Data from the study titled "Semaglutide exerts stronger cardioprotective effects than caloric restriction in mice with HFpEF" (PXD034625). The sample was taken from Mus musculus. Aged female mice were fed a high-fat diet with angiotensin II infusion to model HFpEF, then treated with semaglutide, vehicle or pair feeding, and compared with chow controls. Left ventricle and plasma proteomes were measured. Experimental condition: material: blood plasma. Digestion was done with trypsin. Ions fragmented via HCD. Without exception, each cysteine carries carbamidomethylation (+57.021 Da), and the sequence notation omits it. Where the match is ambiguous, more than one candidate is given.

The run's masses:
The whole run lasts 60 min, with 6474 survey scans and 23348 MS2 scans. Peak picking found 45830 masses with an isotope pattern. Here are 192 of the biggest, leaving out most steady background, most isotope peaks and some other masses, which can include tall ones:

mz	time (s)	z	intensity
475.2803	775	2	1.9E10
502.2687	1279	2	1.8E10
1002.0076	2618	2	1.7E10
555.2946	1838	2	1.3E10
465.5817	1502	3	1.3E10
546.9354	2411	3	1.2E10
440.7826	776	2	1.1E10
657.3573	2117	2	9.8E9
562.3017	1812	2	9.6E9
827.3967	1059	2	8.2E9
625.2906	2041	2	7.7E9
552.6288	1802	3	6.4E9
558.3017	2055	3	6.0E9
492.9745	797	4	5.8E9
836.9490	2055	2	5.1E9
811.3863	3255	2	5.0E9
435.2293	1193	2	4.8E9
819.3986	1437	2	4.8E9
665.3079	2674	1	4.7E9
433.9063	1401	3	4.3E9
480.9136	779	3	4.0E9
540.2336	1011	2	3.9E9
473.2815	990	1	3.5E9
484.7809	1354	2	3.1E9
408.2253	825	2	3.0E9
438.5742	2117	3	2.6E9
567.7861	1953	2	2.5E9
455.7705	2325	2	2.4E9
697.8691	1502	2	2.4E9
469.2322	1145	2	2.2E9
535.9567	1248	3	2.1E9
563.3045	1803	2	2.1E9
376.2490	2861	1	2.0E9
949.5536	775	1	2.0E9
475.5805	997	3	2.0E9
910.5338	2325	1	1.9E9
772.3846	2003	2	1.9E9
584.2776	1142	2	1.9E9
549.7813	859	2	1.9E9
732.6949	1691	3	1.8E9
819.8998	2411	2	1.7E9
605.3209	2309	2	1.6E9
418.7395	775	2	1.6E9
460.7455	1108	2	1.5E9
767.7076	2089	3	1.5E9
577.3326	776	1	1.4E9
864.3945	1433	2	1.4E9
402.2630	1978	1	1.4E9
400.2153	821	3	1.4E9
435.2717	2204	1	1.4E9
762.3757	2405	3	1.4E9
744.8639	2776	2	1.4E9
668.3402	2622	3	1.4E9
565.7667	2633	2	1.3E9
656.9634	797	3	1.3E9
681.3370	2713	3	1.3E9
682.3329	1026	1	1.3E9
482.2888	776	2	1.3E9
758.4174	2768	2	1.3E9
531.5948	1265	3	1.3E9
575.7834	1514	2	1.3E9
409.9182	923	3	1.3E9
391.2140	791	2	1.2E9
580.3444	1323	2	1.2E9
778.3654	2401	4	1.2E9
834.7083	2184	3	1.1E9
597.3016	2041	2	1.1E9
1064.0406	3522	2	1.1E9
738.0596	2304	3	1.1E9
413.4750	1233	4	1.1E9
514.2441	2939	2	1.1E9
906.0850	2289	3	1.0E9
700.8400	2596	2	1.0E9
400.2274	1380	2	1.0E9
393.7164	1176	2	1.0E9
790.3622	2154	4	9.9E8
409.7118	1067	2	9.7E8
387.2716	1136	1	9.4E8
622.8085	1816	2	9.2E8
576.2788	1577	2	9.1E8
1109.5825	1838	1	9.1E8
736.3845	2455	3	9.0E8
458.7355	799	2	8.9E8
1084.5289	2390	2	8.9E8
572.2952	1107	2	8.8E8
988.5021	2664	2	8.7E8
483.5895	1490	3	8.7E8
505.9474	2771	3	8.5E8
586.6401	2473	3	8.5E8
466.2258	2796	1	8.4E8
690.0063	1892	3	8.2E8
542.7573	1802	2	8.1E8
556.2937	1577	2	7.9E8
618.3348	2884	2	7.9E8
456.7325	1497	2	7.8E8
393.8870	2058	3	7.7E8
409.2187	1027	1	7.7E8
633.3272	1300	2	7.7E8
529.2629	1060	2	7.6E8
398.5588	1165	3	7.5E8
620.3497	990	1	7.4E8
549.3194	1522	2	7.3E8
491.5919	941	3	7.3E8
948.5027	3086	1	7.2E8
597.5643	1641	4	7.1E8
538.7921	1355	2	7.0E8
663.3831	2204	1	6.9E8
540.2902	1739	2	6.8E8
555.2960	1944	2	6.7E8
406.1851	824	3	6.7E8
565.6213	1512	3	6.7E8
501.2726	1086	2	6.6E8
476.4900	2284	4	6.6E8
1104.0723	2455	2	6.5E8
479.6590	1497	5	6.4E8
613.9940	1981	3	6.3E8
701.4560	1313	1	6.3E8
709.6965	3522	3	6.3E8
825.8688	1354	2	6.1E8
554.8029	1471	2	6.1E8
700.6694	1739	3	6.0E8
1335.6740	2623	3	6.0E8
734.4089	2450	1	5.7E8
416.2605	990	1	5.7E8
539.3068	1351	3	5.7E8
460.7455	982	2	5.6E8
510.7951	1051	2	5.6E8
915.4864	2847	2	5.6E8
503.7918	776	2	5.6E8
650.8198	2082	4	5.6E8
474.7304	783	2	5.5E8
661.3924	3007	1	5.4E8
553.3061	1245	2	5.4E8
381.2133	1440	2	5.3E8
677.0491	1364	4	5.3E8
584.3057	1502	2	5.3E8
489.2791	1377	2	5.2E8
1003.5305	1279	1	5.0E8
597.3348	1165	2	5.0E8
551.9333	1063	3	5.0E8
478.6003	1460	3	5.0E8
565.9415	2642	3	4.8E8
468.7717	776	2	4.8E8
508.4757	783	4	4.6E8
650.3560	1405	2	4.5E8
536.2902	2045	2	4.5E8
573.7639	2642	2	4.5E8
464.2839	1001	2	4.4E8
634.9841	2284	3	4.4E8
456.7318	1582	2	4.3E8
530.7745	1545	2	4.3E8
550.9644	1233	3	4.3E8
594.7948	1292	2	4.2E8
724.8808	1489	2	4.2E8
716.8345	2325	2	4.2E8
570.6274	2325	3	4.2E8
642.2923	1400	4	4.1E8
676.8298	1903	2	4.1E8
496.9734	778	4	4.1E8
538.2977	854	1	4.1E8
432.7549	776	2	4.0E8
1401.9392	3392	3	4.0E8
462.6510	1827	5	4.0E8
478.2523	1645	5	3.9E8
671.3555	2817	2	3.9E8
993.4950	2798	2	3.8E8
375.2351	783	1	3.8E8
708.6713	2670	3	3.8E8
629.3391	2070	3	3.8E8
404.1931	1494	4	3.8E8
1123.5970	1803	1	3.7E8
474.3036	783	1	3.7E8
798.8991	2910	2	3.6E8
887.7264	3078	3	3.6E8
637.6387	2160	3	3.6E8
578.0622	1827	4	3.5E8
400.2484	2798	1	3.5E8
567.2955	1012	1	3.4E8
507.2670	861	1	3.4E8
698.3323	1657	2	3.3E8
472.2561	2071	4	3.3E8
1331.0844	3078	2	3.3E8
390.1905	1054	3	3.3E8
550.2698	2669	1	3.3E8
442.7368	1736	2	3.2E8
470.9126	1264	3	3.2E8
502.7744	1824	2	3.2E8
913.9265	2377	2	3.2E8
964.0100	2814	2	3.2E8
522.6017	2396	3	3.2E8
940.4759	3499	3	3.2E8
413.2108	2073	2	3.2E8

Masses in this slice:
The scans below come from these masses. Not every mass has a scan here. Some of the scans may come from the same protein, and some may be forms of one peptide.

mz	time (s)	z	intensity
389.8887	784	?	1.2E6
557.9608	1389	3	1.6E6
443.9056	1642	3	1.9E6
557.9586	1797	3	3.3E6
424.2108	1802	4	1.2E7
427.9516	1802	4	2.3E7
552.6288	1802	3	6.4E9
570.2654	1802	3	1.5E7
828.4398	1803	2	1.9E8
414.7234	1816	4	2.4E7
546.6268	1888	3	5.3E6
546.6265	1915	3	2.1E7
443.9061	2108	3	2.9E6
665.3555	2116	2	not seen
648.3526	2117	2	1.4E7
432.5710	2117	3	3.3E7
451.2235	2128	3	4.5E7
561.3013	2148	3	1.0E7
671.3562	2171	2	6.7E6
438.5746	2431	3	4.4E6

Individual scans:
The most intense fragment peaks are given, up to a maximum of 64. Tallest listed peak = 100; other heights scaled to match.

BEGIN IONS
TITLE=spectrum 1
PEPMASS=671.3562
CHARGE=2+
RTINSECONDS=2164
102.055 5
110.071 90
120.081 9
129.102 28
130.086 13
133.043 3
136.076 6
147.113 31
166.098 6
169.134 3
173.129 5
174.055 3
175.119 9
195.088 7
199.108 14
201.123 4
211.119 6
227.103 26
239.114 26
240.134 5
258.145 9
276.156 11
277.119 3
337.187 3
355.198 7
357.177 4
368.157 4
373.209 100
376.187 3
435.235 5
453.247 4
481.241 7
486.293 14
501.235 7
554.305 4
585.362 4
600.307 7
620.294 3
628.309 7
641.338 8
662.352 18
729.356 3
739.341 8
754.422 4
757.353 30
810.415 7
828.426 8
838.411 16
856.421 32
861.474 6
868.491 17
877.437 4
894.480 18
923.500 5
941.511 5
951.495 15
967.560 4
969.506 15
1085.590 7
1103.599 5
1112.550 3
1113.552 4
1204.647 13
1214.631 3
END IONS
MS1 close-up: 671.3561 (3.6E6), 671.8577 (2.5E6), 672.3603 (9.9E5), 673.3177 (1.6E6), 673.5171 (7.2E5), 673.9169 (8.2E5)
Leading candidate: HTT(+27.99)IFEVLPEK (high, 90%)
Matched peaks: 373.209 y3 | 110.071 immonium H | 856.421 b7 | 147.113 y1 | 757.353 b6 | 129.102 y1-H2O | 239.114 b2 | 227.103 int PE | 662.352 parent-H2O^2 | 838.411 b7-H2O | 969.506 b8 | 951.495 b8-H2O | 199.108 int PE-CO | 486.293 y4 | 1204.647 y10 | 130.086 y1-NH3 | 276.156 y2 | 258.145 y2-H2O | 120.081 immonium F | 739.341 b6-H2O | 828.426 a7 | 628.309 b5 | 1085.590 y9-H2O | 355.198 y3-H2O | 481.241 b4 | 211.119 a2 | 861.474 y7 | 1103.599 y9 | 941.511 a8 | 102.055 immonium E | 368.157 b3 | 453.247 a4 | 585.362 y5 | 277.119 int FE | 729.356 a6 | 376.187 int FEV

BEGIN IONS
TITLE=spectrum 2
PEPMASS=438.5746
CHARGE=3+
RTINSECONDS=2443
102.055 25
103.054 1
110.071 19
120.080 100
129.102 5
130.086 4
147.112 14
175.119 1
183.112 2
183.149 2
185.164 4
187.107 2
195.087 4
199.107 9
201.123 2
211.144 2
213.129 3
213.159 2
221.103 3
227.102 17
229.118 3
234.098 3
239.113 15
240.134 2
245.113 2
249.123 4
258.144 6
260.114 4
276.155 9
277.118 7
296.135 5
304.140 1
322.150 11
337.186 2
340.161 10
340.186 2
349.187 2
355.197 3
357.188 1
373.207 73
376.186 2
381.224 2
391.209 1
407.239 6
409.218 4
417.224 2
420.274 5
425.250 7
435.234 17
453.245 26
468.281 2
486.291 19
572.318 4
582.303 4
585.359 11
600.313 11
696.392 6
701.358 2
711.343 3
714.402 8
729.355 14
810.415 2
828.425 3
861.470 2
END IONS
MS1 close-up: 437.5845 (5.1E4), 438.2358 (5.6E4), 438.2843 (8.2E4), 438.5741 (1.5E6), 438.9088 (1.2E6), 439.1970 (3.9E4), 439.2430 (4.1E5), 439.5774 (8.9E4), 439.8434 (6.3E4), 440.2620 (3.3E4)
Compared with scan 1, the neutral mass is about 28.00 Da lighter. Shared peaks include scan 1's b2, y1, y2, y3, y4, y5 and y7. Shifted by that mass: scan 1's b3 to 340.161, b4 to 453.245, b5 to 600.313, b6 to 729.355, b7 to 828.425.
Leading candidate: HTTIFEVLPEK (very high, 99%)
Matched peaks: 120.080 immonium F | 373.207 y3 | 453.245 b4 | 102.055 immonium E | 486.291 y4 | 110.071 immonium H | 435.234 b4-H2O | 227.102 int PE | 239.113 b2 | 729.355 b6 | 147.112 y1 | 585.359 y5 | 600.313 b5 | 322.150 b3-H2O | 340.161 b3 | 276.155 y2 | 199.107 int PE-CO | 714.402 y6 | 425.250 a4 | 277.118 int FE | 258.144 y2-H2O | 696.392 y6-H2O | 129.102 y1-H2O | 185.164 int VL-CO | 130.086 y1-NH3 | 249.123 int FE-CO | 572.318 a5 | 582.303 b5-H2O | 711.343 b6-H2O | 221.103 b2-H2O | 355.197 y3-H2O | 828.425 b7 | 229.118 int EV | 201.123 int EV-CO | 810.415 b7-H2O | 340.186 int LPE | 468.281 y4-H2O | 376.186 int FEV | 211.144 int LP | 183.149 int LP-CO | 701.358 a6 | 861.470 y7 | 213.159 int VL | 187.107 y3^2

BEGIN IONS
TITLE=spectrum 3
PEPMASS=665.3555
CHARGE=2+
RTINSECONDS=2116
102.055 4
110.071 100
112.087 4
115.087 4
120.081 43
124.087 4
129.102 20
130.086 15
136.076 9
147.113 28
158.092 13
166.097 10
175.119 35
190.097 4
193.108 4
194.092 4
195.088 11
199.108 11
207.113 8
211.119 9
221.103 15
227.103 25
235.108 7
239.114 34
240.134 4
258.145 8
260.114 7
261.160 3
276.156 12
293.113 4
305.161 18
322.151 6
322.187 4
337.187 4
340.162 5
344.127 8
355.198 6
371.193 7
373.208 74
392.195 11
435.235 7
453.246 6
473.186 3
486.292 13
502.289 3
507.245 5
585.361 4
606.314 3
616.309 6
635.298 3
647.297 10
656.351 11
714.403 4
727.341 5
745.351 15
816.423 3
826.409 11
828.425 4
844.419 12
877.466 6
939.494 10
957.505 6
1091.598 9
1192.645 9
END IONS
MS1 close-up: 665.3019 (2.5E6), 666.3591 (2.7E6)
Leading candidate: unidentified

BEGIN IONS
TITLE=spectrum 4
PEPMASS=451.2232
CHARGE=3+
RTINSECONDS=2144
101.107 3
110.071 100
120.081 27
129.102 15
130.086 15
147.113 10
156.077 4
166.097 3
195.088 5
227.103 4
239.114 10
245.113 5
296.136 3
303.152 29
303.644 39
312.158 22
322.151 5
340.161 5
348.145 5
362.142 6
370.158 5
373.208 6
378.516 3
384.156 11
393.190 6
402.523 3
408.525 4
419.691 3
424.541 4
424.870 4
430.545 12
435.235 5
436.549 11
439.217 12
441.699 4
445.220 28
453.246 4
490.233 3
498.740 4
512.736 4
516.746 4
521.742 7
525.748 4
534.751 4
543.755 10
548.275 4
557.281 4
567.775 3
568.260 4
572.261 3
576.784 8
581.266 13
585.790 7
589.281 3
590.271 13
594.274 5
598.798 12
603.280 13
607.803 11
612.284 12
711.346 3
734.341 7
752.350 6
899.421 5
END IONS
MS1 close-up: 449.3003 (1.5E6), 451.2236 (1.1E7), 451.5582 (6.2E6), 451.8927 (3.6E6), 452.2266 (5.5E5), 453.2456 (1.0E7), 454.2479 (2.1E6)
Compared with scan 2, this peptide measures about 37.95 Da heavier. Recurring here: that scan's b2, b3, b4, y1 and y3. Shifted by that mass: that scan's y6 to 752.350, y7 to 899.421.
Leading candidate: HTTIFEVLPEK and a calcium ion in place of two protons (+37.947 Da), position not fixed by the fragments (high, 90%)
Matched peaks: 110.071 immonium H | 445.220 parent-H2O^3 | 120.081 immonium F | 130.086 y1-NH3 | 129.102 y1-H2O | 603.280 b10^2 | 598.798 y10-H2O^2 | 607.803 y10^2 | 384.156 b6^2 | 239.114 b2 | 147.113 y1 | 734.341 y6-H2O | 373.208 y3 | 752.350 y6 | 340.161 b3 | 594.274 b10-H2O^2 | 899.421 y7 | 435.235 b4-H2O | 322.151 b3-H2O | 453.246 b4 | 557.281 y9^2 | 227.103 int PE | 441.699 y7-NH3^2 | 548.275 y9-H2O^2 | 101.107 immonium K | 490.233 b8^2

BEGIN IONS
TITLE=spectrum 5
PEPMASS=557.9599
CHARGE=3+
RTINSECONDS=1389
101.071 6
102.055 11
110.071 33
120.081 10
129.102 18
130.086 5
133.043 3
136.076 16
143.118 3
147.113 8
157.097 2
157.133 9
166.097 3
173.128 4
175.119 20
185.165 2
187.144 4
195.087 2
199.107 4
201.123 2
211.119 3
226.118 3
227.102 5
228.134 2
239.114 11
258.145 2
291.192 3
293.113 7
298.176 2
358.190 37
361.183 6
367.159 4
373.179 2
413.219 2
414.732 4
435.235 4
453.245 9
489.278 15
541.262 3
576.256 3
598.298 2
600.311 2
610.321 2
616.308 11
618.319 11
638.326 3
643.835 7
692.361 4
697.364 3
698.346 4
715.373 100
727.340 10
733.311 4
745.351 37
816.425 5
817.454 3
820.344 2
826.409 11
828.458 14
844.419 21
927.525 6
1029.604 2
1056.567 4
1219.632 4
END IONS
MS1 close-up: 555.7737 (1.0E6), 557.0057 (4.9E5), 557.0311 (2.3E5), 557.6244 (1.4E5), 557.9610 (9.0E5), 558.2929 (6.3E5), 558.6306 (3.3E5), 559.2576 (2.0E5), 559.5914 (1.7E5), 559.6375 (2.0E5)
Leading candidate: unknown

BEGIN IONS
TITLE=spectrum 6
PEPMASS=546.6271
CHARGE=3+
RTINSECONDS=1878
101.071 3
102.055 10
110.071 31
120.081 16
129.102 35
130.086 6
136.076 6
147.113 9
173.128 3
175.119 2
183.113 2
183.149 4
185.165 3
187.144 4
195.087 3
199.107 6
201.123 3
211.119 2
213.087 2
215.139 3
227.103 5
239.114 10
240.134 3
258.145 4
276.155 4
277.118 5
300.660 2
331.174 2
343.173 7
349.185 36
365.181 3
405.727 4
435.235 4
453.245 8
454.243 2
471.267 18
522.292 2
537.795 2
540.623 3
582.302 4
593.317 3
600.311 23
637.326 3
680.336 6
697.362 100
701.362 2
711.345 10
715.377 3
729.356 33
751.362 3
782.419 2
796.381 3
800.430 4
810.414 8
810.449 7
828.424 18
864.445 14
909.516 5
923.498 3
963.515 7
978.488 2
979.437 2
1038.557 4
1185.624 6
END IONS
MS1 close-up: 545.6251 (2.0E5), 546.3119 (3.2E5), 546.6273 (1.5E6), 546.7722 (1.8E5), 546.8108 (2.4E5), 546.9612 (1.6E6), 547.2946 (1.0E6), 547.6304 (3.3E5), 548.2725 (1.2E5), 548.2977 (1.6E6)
Against scan 2, this peptide measures about 324.16 Da heavier. The peaks in common include that scan's b2, b4, b5, b6 and b7. Shifted by that mass, divided by the ion's charge: scan 2's y1 to 471.267 (y4 here), y3 to 697.362 (y6 here), y3^2 to 349.185 (y6^2 here), y4 to 810.449 (y7 here), y5 to 909.516 (y8 here).
Leading candidate: HTTIFEVLPEKAD(-18.01)R (high, 85%); alternatively something else (very low, 15%)
Matched peaks: 697.362 y6 | 349.185 y6^2 | 729.356 b6 | 110.071 immonium H | 600.311 b5 | 828.424 b7 | 471.267 y4 | 120.081 immonium F | 711.345 b6-H2O | 102.055 immonium E | 239.114 b2 | 453.245 b4 | 810.414 b7-H2O | 810.449 y7 | 343.173 y3 | 199.107 int PE-CO | 680.336 y6-NH3 | 1185.624 y10 | 277.118 int FE | 227.103 int PE | 909.516 y8 | 405.727 y7^2 | 187.144 int TI-CO | 1038.557 b9 | 800.430 a7 | 435.235 b4-H2O | 582.302 b5-H2O | 258.145 int EK | 365.181 b6^2 | 215.139 int TI | 240.134 int EK-H2O | 923.498 b8-H2O | 540.623 parent-H2O^3 | 593.317 y10^2 | 175.119 y1 | 454.243 y4-NH3 | 211.119 a2 | 300.660 b5^2 | 701.362 a6

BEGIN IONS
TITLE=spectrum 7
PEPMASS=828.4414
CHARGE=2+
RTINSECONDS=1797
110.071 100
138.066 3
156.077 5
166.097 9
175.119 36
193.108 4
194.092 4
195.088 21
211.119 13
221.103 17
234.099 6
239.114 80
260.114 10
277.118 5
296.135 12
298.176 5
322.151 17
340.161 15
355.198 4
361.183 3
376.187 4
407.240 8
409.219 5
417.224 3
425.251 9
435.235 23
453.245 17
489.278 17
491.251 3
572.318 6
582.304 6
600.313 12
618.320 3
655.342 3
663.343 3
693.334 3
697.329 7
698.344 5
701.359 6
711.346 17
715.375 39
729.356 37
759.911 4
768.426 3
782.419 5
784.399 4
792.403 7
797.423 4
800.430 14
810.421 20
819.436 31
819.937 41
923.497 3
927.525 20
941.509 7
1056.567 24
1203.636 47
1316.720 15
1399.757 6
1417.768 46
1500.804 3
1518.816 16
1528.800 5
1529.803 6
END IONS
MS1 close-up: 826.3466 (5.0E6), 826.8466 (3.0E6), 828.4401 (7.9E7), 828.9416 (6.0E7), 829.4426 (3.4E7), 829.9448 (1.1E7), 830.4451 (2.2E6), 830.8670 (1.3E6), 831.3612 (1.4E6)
Against scan 6, the neutral mass is about 18.01 Da heavier. Shared peaks include that scan's b2, b4, b5, b6 and y1. Moved by the same mass: scan 6's y3 to 361.183, y4 to 489.278, y6 to 715.375, y8 to 927.525, y10 to 1203.636.
Leading candidate: HTTIFEVLPEKADR (very high, 99%)
Matched peaks: 110.071 immonium H | 239.114 b2 | 1203.636 y10 | 1417.768 y12 | 819.937 parent-H2O^2 iso1 | 715.375 y6 | 729.356 b6 | 175.119 y1 | 819.436 parent-H2O^2 | 1056.567 y9 | 435.235 b4-H2O | 810.421 b7-H2O | 927.525 y8 | 453.245 b4 | 711.346 b6-H2O | 221.103 b2-H2O | 489.278 y4 | 322.151 b3-H2O | 1518.816 y13 | 1316.720 y11 | 340.161 b3 | 211.119 a2 | 600.313 b5 | 425.251 a4 | 941.509 b8 | 572.318 a5 | 582.304 b5-H2O | 1399.757 y12-H2O | 701.359 a6 | 698.344 y6-NH3 | 277.118 int FE | 376.187 int FEV | 759.911 y13^2 | 355.198 int PEK | 361.183 y3 | 1500.804 y13-H2O | 618.320 y5 | 491.251 int TIFE | 923.497 b8-H2O

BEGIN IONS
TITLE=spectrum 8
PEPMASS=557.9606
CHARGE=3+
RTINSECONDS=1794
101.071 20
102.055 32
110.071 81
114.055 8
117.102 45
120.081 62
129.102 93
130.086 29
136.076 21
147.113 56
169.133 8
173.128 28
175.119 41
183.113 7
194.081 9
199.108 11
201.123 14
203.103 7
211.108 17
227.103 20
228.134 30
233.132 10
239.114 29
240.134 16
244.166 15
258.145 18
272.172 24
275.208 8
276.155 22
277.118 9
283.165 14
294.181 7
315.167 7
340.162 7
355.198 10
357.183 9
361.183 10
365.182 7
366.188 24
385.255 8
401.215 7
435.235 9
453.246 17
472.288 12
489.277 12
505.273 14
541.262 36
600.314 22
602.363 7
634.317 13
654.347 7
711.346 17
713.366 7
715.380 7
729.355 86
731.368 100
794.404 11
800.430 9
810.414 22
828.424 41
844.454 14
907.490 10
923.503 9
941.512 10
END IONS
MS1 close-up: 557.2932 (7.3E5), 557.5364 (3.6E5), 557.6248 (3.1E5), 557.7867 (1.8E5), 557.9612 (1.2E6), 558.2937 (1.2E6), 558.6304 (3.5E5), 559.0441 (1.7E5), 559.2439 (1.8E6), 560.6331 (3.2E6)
Leading candidate: none found

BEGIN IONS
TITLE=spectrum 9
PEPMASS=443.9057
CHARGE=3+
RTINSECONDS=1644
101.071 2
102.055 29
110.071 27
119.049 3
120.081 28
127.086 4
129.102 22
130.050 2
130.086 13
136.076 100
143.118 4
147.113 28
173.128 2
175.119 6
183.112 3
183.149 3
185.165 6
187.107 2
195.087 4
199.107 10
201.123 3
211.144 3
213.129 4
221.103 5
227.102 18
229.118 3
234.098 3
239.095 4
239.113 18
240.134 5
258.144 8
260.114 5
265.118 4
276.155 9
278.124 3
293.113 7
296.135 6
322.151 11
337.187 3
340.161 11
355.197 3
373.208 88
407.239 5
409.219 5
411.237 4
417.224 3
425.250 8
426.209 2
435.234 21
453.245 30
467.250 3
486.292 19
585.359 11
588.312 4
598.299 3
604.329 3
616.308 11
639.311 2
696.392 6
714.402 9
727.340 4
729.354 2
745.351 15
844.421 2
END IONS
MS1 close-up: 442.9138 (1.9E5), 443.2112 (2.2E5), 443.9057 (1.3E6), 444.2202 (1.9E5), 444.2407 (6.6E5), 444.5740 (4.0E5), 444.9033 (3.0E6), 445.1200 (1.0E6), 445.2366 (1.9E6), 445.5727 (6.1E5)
Leading candidate: none found

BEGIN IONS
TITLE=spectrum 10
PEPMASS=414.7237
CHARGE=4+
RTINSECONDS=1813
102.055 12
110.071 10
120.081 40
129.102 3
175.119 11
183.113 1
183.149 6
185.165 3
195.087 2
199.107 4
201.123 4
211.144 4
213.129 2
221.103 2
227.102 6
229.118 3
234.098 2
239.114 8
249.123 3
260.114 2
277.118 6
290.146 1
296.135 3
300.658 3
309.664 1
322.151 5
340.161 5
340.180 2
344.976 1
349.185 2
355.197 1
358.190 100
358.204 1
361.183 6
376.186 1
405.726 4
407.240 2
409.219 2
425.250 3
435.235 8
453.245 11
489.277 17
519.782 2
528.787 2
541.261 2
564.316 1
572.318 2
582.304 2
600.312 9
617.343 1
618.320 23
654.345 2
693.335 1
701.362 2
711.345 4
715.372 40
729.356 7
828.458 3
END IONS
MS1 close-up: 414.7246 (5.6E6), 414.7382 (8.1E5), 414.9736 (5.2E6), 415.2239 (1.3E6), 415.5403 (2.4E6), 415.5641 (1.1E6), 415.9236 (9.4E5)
The same neutral mass as scan 7, at another charge and at about the same time. The peaks in common include scan 7's b4, b5, b6, y1, y3, y4, y5 and y6.
Leading candidate: HTTIFEVLPEKADR (very high, 99%)
Matched peaks: 358.190 y6^2 | 120.081 immonium F | 715.372 y6 | 618.320 y5 | 489.277 y4 | 102.055 immonium E | 453.245 b4 | 175.119 y1 | 110.071 immonium H | 600.312 b5 | 239.114 b2 | 435.235 b4-H2O | 729.356 b6 | 361.183 y3 | 277.118 int FE | 227.102 int PE | 183.149 int LP-CO | 340.161 b3 | 322.151 b3-H2O | 199.107 int PE-CO | 711.345 b6-H2O | 211.144 int LP | 405.726 y7-H2O^2 | 201.123 int EV-CO | 229.118 int EV | 300.658 b5^2 | 425.250 a4 | 828.458 y7 | 249.123 int FE-CO | 582.304 b5-H2O | 572.318 a5 | 221.103 b2-H2O | 519.782 b9^2 | 541.261 int PEKAD | 701.362 a6 | 528.787 y9^2 | 349.185 y6-H2O^2 | 309.664 y5^2 | 355.197 y12^4 | 376.186 int FEV | 290.146 y2

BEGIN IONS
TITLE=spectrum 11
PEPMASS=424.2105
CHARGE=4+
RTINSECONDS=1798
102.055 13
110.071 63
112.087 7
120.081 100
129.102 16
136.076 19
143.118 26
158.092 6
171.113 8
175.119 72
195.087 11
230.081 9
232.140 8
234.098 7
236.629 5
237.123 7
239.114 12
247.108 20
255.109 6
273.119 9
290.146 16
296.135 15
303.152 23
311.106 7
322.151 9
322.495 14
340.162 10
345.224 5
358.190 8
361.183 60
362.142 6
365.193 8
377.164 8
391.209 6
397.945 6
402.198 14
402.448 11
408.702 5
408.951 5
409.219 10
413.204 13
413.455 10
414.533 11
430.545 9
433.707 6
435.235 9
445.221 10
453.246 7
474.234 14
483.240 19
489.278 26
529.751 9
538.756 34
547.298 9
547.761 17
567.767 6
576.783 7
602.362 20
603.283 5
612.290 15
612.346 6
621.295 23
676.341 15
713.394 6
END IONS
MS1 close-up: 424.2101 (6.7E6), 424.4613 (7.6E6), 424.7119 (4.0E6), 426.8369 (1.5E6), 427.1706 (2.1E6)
Leading candidate: none found

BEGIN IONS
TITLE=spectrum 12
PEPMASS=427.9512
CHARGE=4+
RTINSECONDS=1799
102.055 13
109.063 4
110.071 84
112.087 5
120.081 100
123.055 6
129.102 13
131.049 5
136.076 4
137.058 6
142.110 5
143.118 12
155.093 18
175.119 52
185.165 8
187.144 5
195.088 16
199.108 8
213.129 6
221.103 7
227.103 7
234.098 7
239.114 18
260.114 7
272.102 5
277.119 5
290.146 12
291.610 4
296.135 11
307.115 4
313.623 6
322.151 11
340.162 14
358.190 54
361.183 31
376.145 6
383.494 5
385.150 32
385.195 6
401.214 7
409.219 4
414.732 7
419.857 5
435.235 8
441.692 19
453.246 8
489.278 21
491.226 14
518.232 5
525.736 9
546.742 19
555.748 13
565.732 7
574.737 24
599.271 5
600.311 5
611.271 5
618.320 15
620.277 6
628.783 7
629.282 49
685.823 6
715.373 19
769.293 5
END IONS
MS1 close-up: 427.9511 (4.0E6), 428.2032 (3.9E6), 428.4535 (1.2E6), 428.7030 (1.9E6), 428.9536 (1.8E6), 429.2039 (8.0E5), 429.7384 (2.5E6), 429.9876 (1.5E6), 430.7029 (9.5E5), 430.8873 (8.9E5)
Against scan 7, the neutral mass is about 52.91 Da heavier. Recurring here: scan 7's b3, b4, b5, y1, y3, y4, y5 and y6.
Leading candidate: HTTIFEVLPEKADR, carrying an iron(III) ion in place of three protons (+52.911 Da) at an undetermined site (high, 90%)
Matched peaks: 120.081 immonium F | 110.071 immonium H | 358.190 y6^2 | 175.119 y1 | 361.183 y3 | 489.278 y4 | 715.373 y6 | 239.114 b2 | 618.320 y5 | 340.162 b3 | 102.055 immonium E | 290.146 y2 | 322.151 b3-H2O | 453.246 b4 | 435.235 b4-H2O | 199.108 int PE-CO | 414.732 y7^2 | 221.103 b2-H2O | 227.103 int PE | 628.783 y10^2 | 600.311 b5 | 112.087 immonium R-NH3

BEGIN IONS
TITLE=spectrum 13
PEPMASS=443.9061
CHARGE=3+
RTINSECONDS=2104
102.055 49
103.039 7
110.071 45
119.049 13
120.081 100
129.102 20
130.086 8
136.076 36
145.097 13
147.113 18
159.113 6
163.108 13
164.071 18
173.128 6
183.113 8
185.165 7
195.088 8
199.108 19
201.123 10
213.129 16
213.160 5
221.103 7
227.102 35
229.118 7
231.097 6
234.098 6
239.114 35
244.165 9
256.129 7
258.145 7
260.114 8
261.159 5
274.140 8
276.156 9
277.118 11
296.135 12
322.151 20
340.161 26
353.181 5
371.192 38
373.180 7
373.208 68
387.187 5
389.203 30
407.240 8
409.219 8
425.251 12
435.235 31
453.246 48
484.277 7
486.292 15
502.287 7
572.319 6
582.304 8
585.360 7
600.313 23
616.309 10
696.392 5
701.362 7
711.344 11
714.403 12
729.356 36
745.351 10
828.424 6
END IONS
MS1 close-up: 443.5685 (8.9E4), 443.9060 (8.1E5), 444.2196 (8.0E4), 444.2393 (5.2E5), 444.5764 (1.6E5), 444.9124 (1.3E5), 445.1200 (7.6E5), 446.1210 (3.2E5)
Leading candidate: not identified

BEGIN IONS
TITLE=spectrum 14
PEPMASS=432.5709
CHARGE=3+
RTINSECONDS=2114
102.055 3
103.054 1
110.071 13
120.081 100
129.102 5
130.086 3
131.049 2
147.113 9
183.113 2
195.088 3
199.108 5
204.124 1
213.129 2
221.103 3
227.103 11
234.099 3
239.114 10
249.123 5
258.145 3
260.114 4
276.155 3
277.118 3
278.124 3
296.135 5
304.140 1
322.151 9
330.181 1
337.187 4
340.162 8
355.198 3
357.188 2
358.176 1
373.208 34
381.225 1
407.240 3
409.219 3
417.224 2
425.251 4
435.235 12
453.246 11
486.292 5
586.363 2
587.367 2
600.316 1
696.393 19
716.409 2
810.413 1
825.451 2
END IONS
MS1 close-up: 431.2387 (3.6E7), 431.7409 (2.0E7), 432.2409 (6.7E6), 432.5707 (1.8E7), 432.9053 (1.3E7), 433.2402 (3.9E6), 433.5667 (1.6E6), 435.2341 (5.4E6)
Compared with scan 2, the neutral mass is about 18.01 Da lighter. The peaks in common include that scan's b2, b3, b4, b5, y1, y2, y3 and y4. Moved by the same mass: that scan's b7 to 810.413, y6 to 696.393.
Leading candidate: HTTIFE(-18.01)VLPEK (high, 85%); alternatively something else (very low, 15%)
Matched peaks: 120.081 immonium F | 373.208 y3 | 696.393 y6 | 110.071 immonium H | 435.235 b4-H2O | 453.246 b4 | 227.103 int PE | 239.114 b2 | 322.151 b3-H2O | 147.113 y1 | 340.162 b3 | 199.108 int PE-CO | 129.102 y1-H2O | 486.292 y4 | 425.251 a4 | 258.145 y2-H2O | 276.155 y2 | 130.086 y1-NH3 | 221.103 b2-H2O | 355.198 y3-H2O | 102.055 immonium E | 825.451 y7-H2O | 600.316 b5 | 810.413 b7 | 358.176 int FE(-18.01)V

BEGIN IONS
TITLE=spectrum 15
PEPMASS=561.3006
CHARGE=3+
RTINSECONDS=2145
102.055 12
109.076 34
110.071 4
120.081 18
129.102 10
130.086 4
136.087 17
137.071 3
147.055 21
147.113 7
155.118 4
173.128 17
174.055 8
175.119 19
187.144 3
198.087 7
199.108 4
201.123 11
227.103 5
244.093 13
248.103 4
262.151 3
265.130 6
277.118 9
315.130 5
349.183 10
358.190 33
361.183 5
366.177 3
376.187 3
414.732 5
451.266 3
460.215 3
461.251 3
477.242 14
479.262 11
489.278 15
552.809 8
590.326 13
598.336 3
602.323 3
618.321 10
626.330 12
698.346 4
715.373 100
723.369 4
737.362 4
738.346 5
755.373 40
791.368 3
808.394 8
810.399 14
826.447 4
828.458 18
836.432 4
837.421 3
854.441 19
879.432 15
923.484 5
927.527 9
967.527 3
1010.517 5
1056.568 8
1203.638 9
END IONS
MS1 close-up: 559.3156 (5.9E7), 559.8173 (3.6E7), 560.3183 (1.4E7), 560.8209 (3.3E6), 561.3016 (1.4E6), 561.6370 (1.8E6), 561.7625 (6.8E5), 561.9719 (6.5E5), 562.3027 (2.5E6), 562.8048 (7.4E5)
Against scan 7, this peptide measures about 26.01 Da heavier. The peaks in common include that scan's y1, y3, y4, y5, y6, y8, y9 and y10. Shifted by that mass: scan 7's b2 to 265.130, b3 to 366.177, b4 to 479.262, b5 to 626.330, b6 to 755.373.
Leading candidate: (+26.02)-HTTIFEVLPEKADR (moderate, 80%); alternatively something else (very low, 20%)
Matched peaks: 715.373 y6 | 755.373 b6 | 358.190 y6^2 | 175.119 y1 | 854.441 b7 | 828.458 y7 | 120.081 immonium F | 136.087 a1 | 489.278 y4 | 626.330 b5 | 102.055 immonium E | 479.262 b4 | 349.183 y6-H2O^2 | 618.321 y5 | 927.527 y8 | 277.118 int FE | 1203.638 y10 | 1056.568 y9 | 265.130 b2 | 414.732 y7^2 | 227.103 int PE | 361.183 y3 | 826.447 a7 | 836.432 b7-H2O | 698.346 y6-NH3 | 199.108 int PE-CO | 737.362 b6-H2O | 110.071 immonium H | 461.251 b4-H2O | 451.266 a4 | 602.323 y10^2 | 967.527 b8 | 598.336 a5 | 366.177 b3 | 376.187 int FEV

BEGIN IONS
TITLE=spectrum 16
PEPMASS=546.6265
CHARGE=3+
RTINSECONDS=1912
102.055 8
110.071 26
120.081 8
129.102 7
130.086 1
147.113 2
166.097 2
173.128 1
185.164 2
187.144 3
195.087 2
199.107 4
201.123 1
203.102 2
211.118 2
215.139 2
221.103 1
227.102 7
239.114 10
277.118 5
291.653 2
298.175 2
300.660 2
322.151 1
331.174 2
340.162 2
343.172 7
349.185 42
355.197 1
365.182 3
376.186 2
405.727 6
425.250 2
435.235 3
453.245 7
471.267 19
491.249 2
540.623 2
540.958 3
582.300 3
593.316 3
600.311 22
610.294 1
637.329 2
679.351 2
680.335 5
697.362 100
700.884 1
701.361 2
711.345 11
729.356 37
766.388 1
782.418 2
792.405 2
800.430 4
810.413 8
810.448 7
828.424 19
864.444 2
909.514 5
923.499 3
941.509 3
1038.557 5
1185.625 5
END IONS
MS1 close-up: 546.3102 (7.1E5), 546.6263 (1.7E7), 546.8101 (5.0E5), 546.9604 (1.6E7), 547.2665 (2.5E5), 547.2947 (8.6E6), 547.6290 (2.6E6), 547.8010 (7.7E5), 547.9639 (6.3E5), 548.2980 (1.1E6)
Same precursor as scan 6. Shared peaks include scan 6's y4, y6, y6^2, y7, y7^2, y8, y10 and y10^2.
Leading candidate: HTTIFEVLPEKAD(-18.01)R (high, 85%); alternatively something else (very low, 15%)
Matched peaks: 697.362 y6 | 349.185 y6^2 | 729.356 b6 | 110.071 immonium H | 600.311 b5 | 471.267 y4 | 828.424 b7 | 711.345 b6-H2O | 239.114 b2 | 120.081 immonium F | 102.055 immonium E | 810.413 b7-H2O | 343.172 y3 | 810.448 y7 | 227.102 int PE | 453.245 b4 | 405.727 y7^2 | 680.335 y6-NH3 | 277.118 int FE | 909.514 y8 | 1038.557 b9 | 1185.625 y10 | 199.107 int PE-CO | 800.430 a7 | 593.316 y10^2 | 582.300 b5-H2O | 435.235 b4-H2O | 187.144 int TI-CO | 365.182 b6^2 | 941.509 b8 | 540.958 parent-H2O^3 iso1 | 923.499 b8-H2O | 376.186 int FEV | 540.623 parent-H2O^3 | 215.139 int TI | 340.162 b3 | 701.361 a6 | 211.118 a2 | 679.351 y6-H2O | 300.660 b5^2 | 425.250 a4 | 203.102 int TT | 291.653 b5-H2O^2 | 491.249 int TIFE | 322.151 b3-H2O | 221.103 b2-H2O | 355.197 int PEK

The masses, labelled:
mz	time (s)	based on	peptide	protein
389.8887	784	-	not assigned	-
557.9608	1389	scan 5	not assigned	-
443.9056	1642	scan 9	not assigned	-
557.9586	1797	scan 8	not assigned	-
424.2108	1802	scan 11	not assigned	-
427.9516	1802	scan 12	HTTIFEVLPEKADR with an iron(III) ion in place of three protons (+52.911 Da); the site is not settled	Tf
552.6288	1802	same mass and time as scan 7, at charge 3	HTTIFEVLPEKADR	Tf
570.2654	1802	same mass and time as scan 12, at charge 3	HTTIFEVLPEKADR with an iron(III) ion in place of three protons (+52.911 Da); the site is not settled	Tf
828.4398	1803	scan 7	HTTIFEVLPEKADR	Tf
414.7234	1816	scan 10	HTTIFEVLPEKADR	Tf
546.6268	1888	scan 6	HTTIFEVLPEKAD(-18.01)R	Tf
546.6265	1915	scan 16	HTTIFEVLPEKAD(-18.01)R	Tf
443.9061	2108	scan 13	not assigned	-
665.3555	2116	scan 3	not assigned	-
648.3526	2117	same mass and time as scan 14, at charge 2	HTTIFE(-18.01)VLPEK	Tf
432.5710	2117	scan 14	HTTIFE(-18.01)VLPEK	Tf
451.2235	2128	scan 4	HTTIFEVLPEK with a calcium ion in place of two protons (+37.947 Da) (unlocalised)	Tf
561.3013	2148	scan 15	(+26.02)-HTTIFEVLPEKADR (uncertain)	Tf, if the peptide is right
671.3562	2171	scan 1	HTT(+27.99)IFEVLPEK	Tf
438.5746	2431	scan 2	HTTIFEVLPEK	Tf

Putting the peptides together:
- Scans 1, 2, 4, 6, 7, 10, 12, 14 and 16: 2 peptides of Serotransferrin (Tf, Q921I1). These scans cover residues 226-239 of its 697 residues. Scan 15 may belong here too.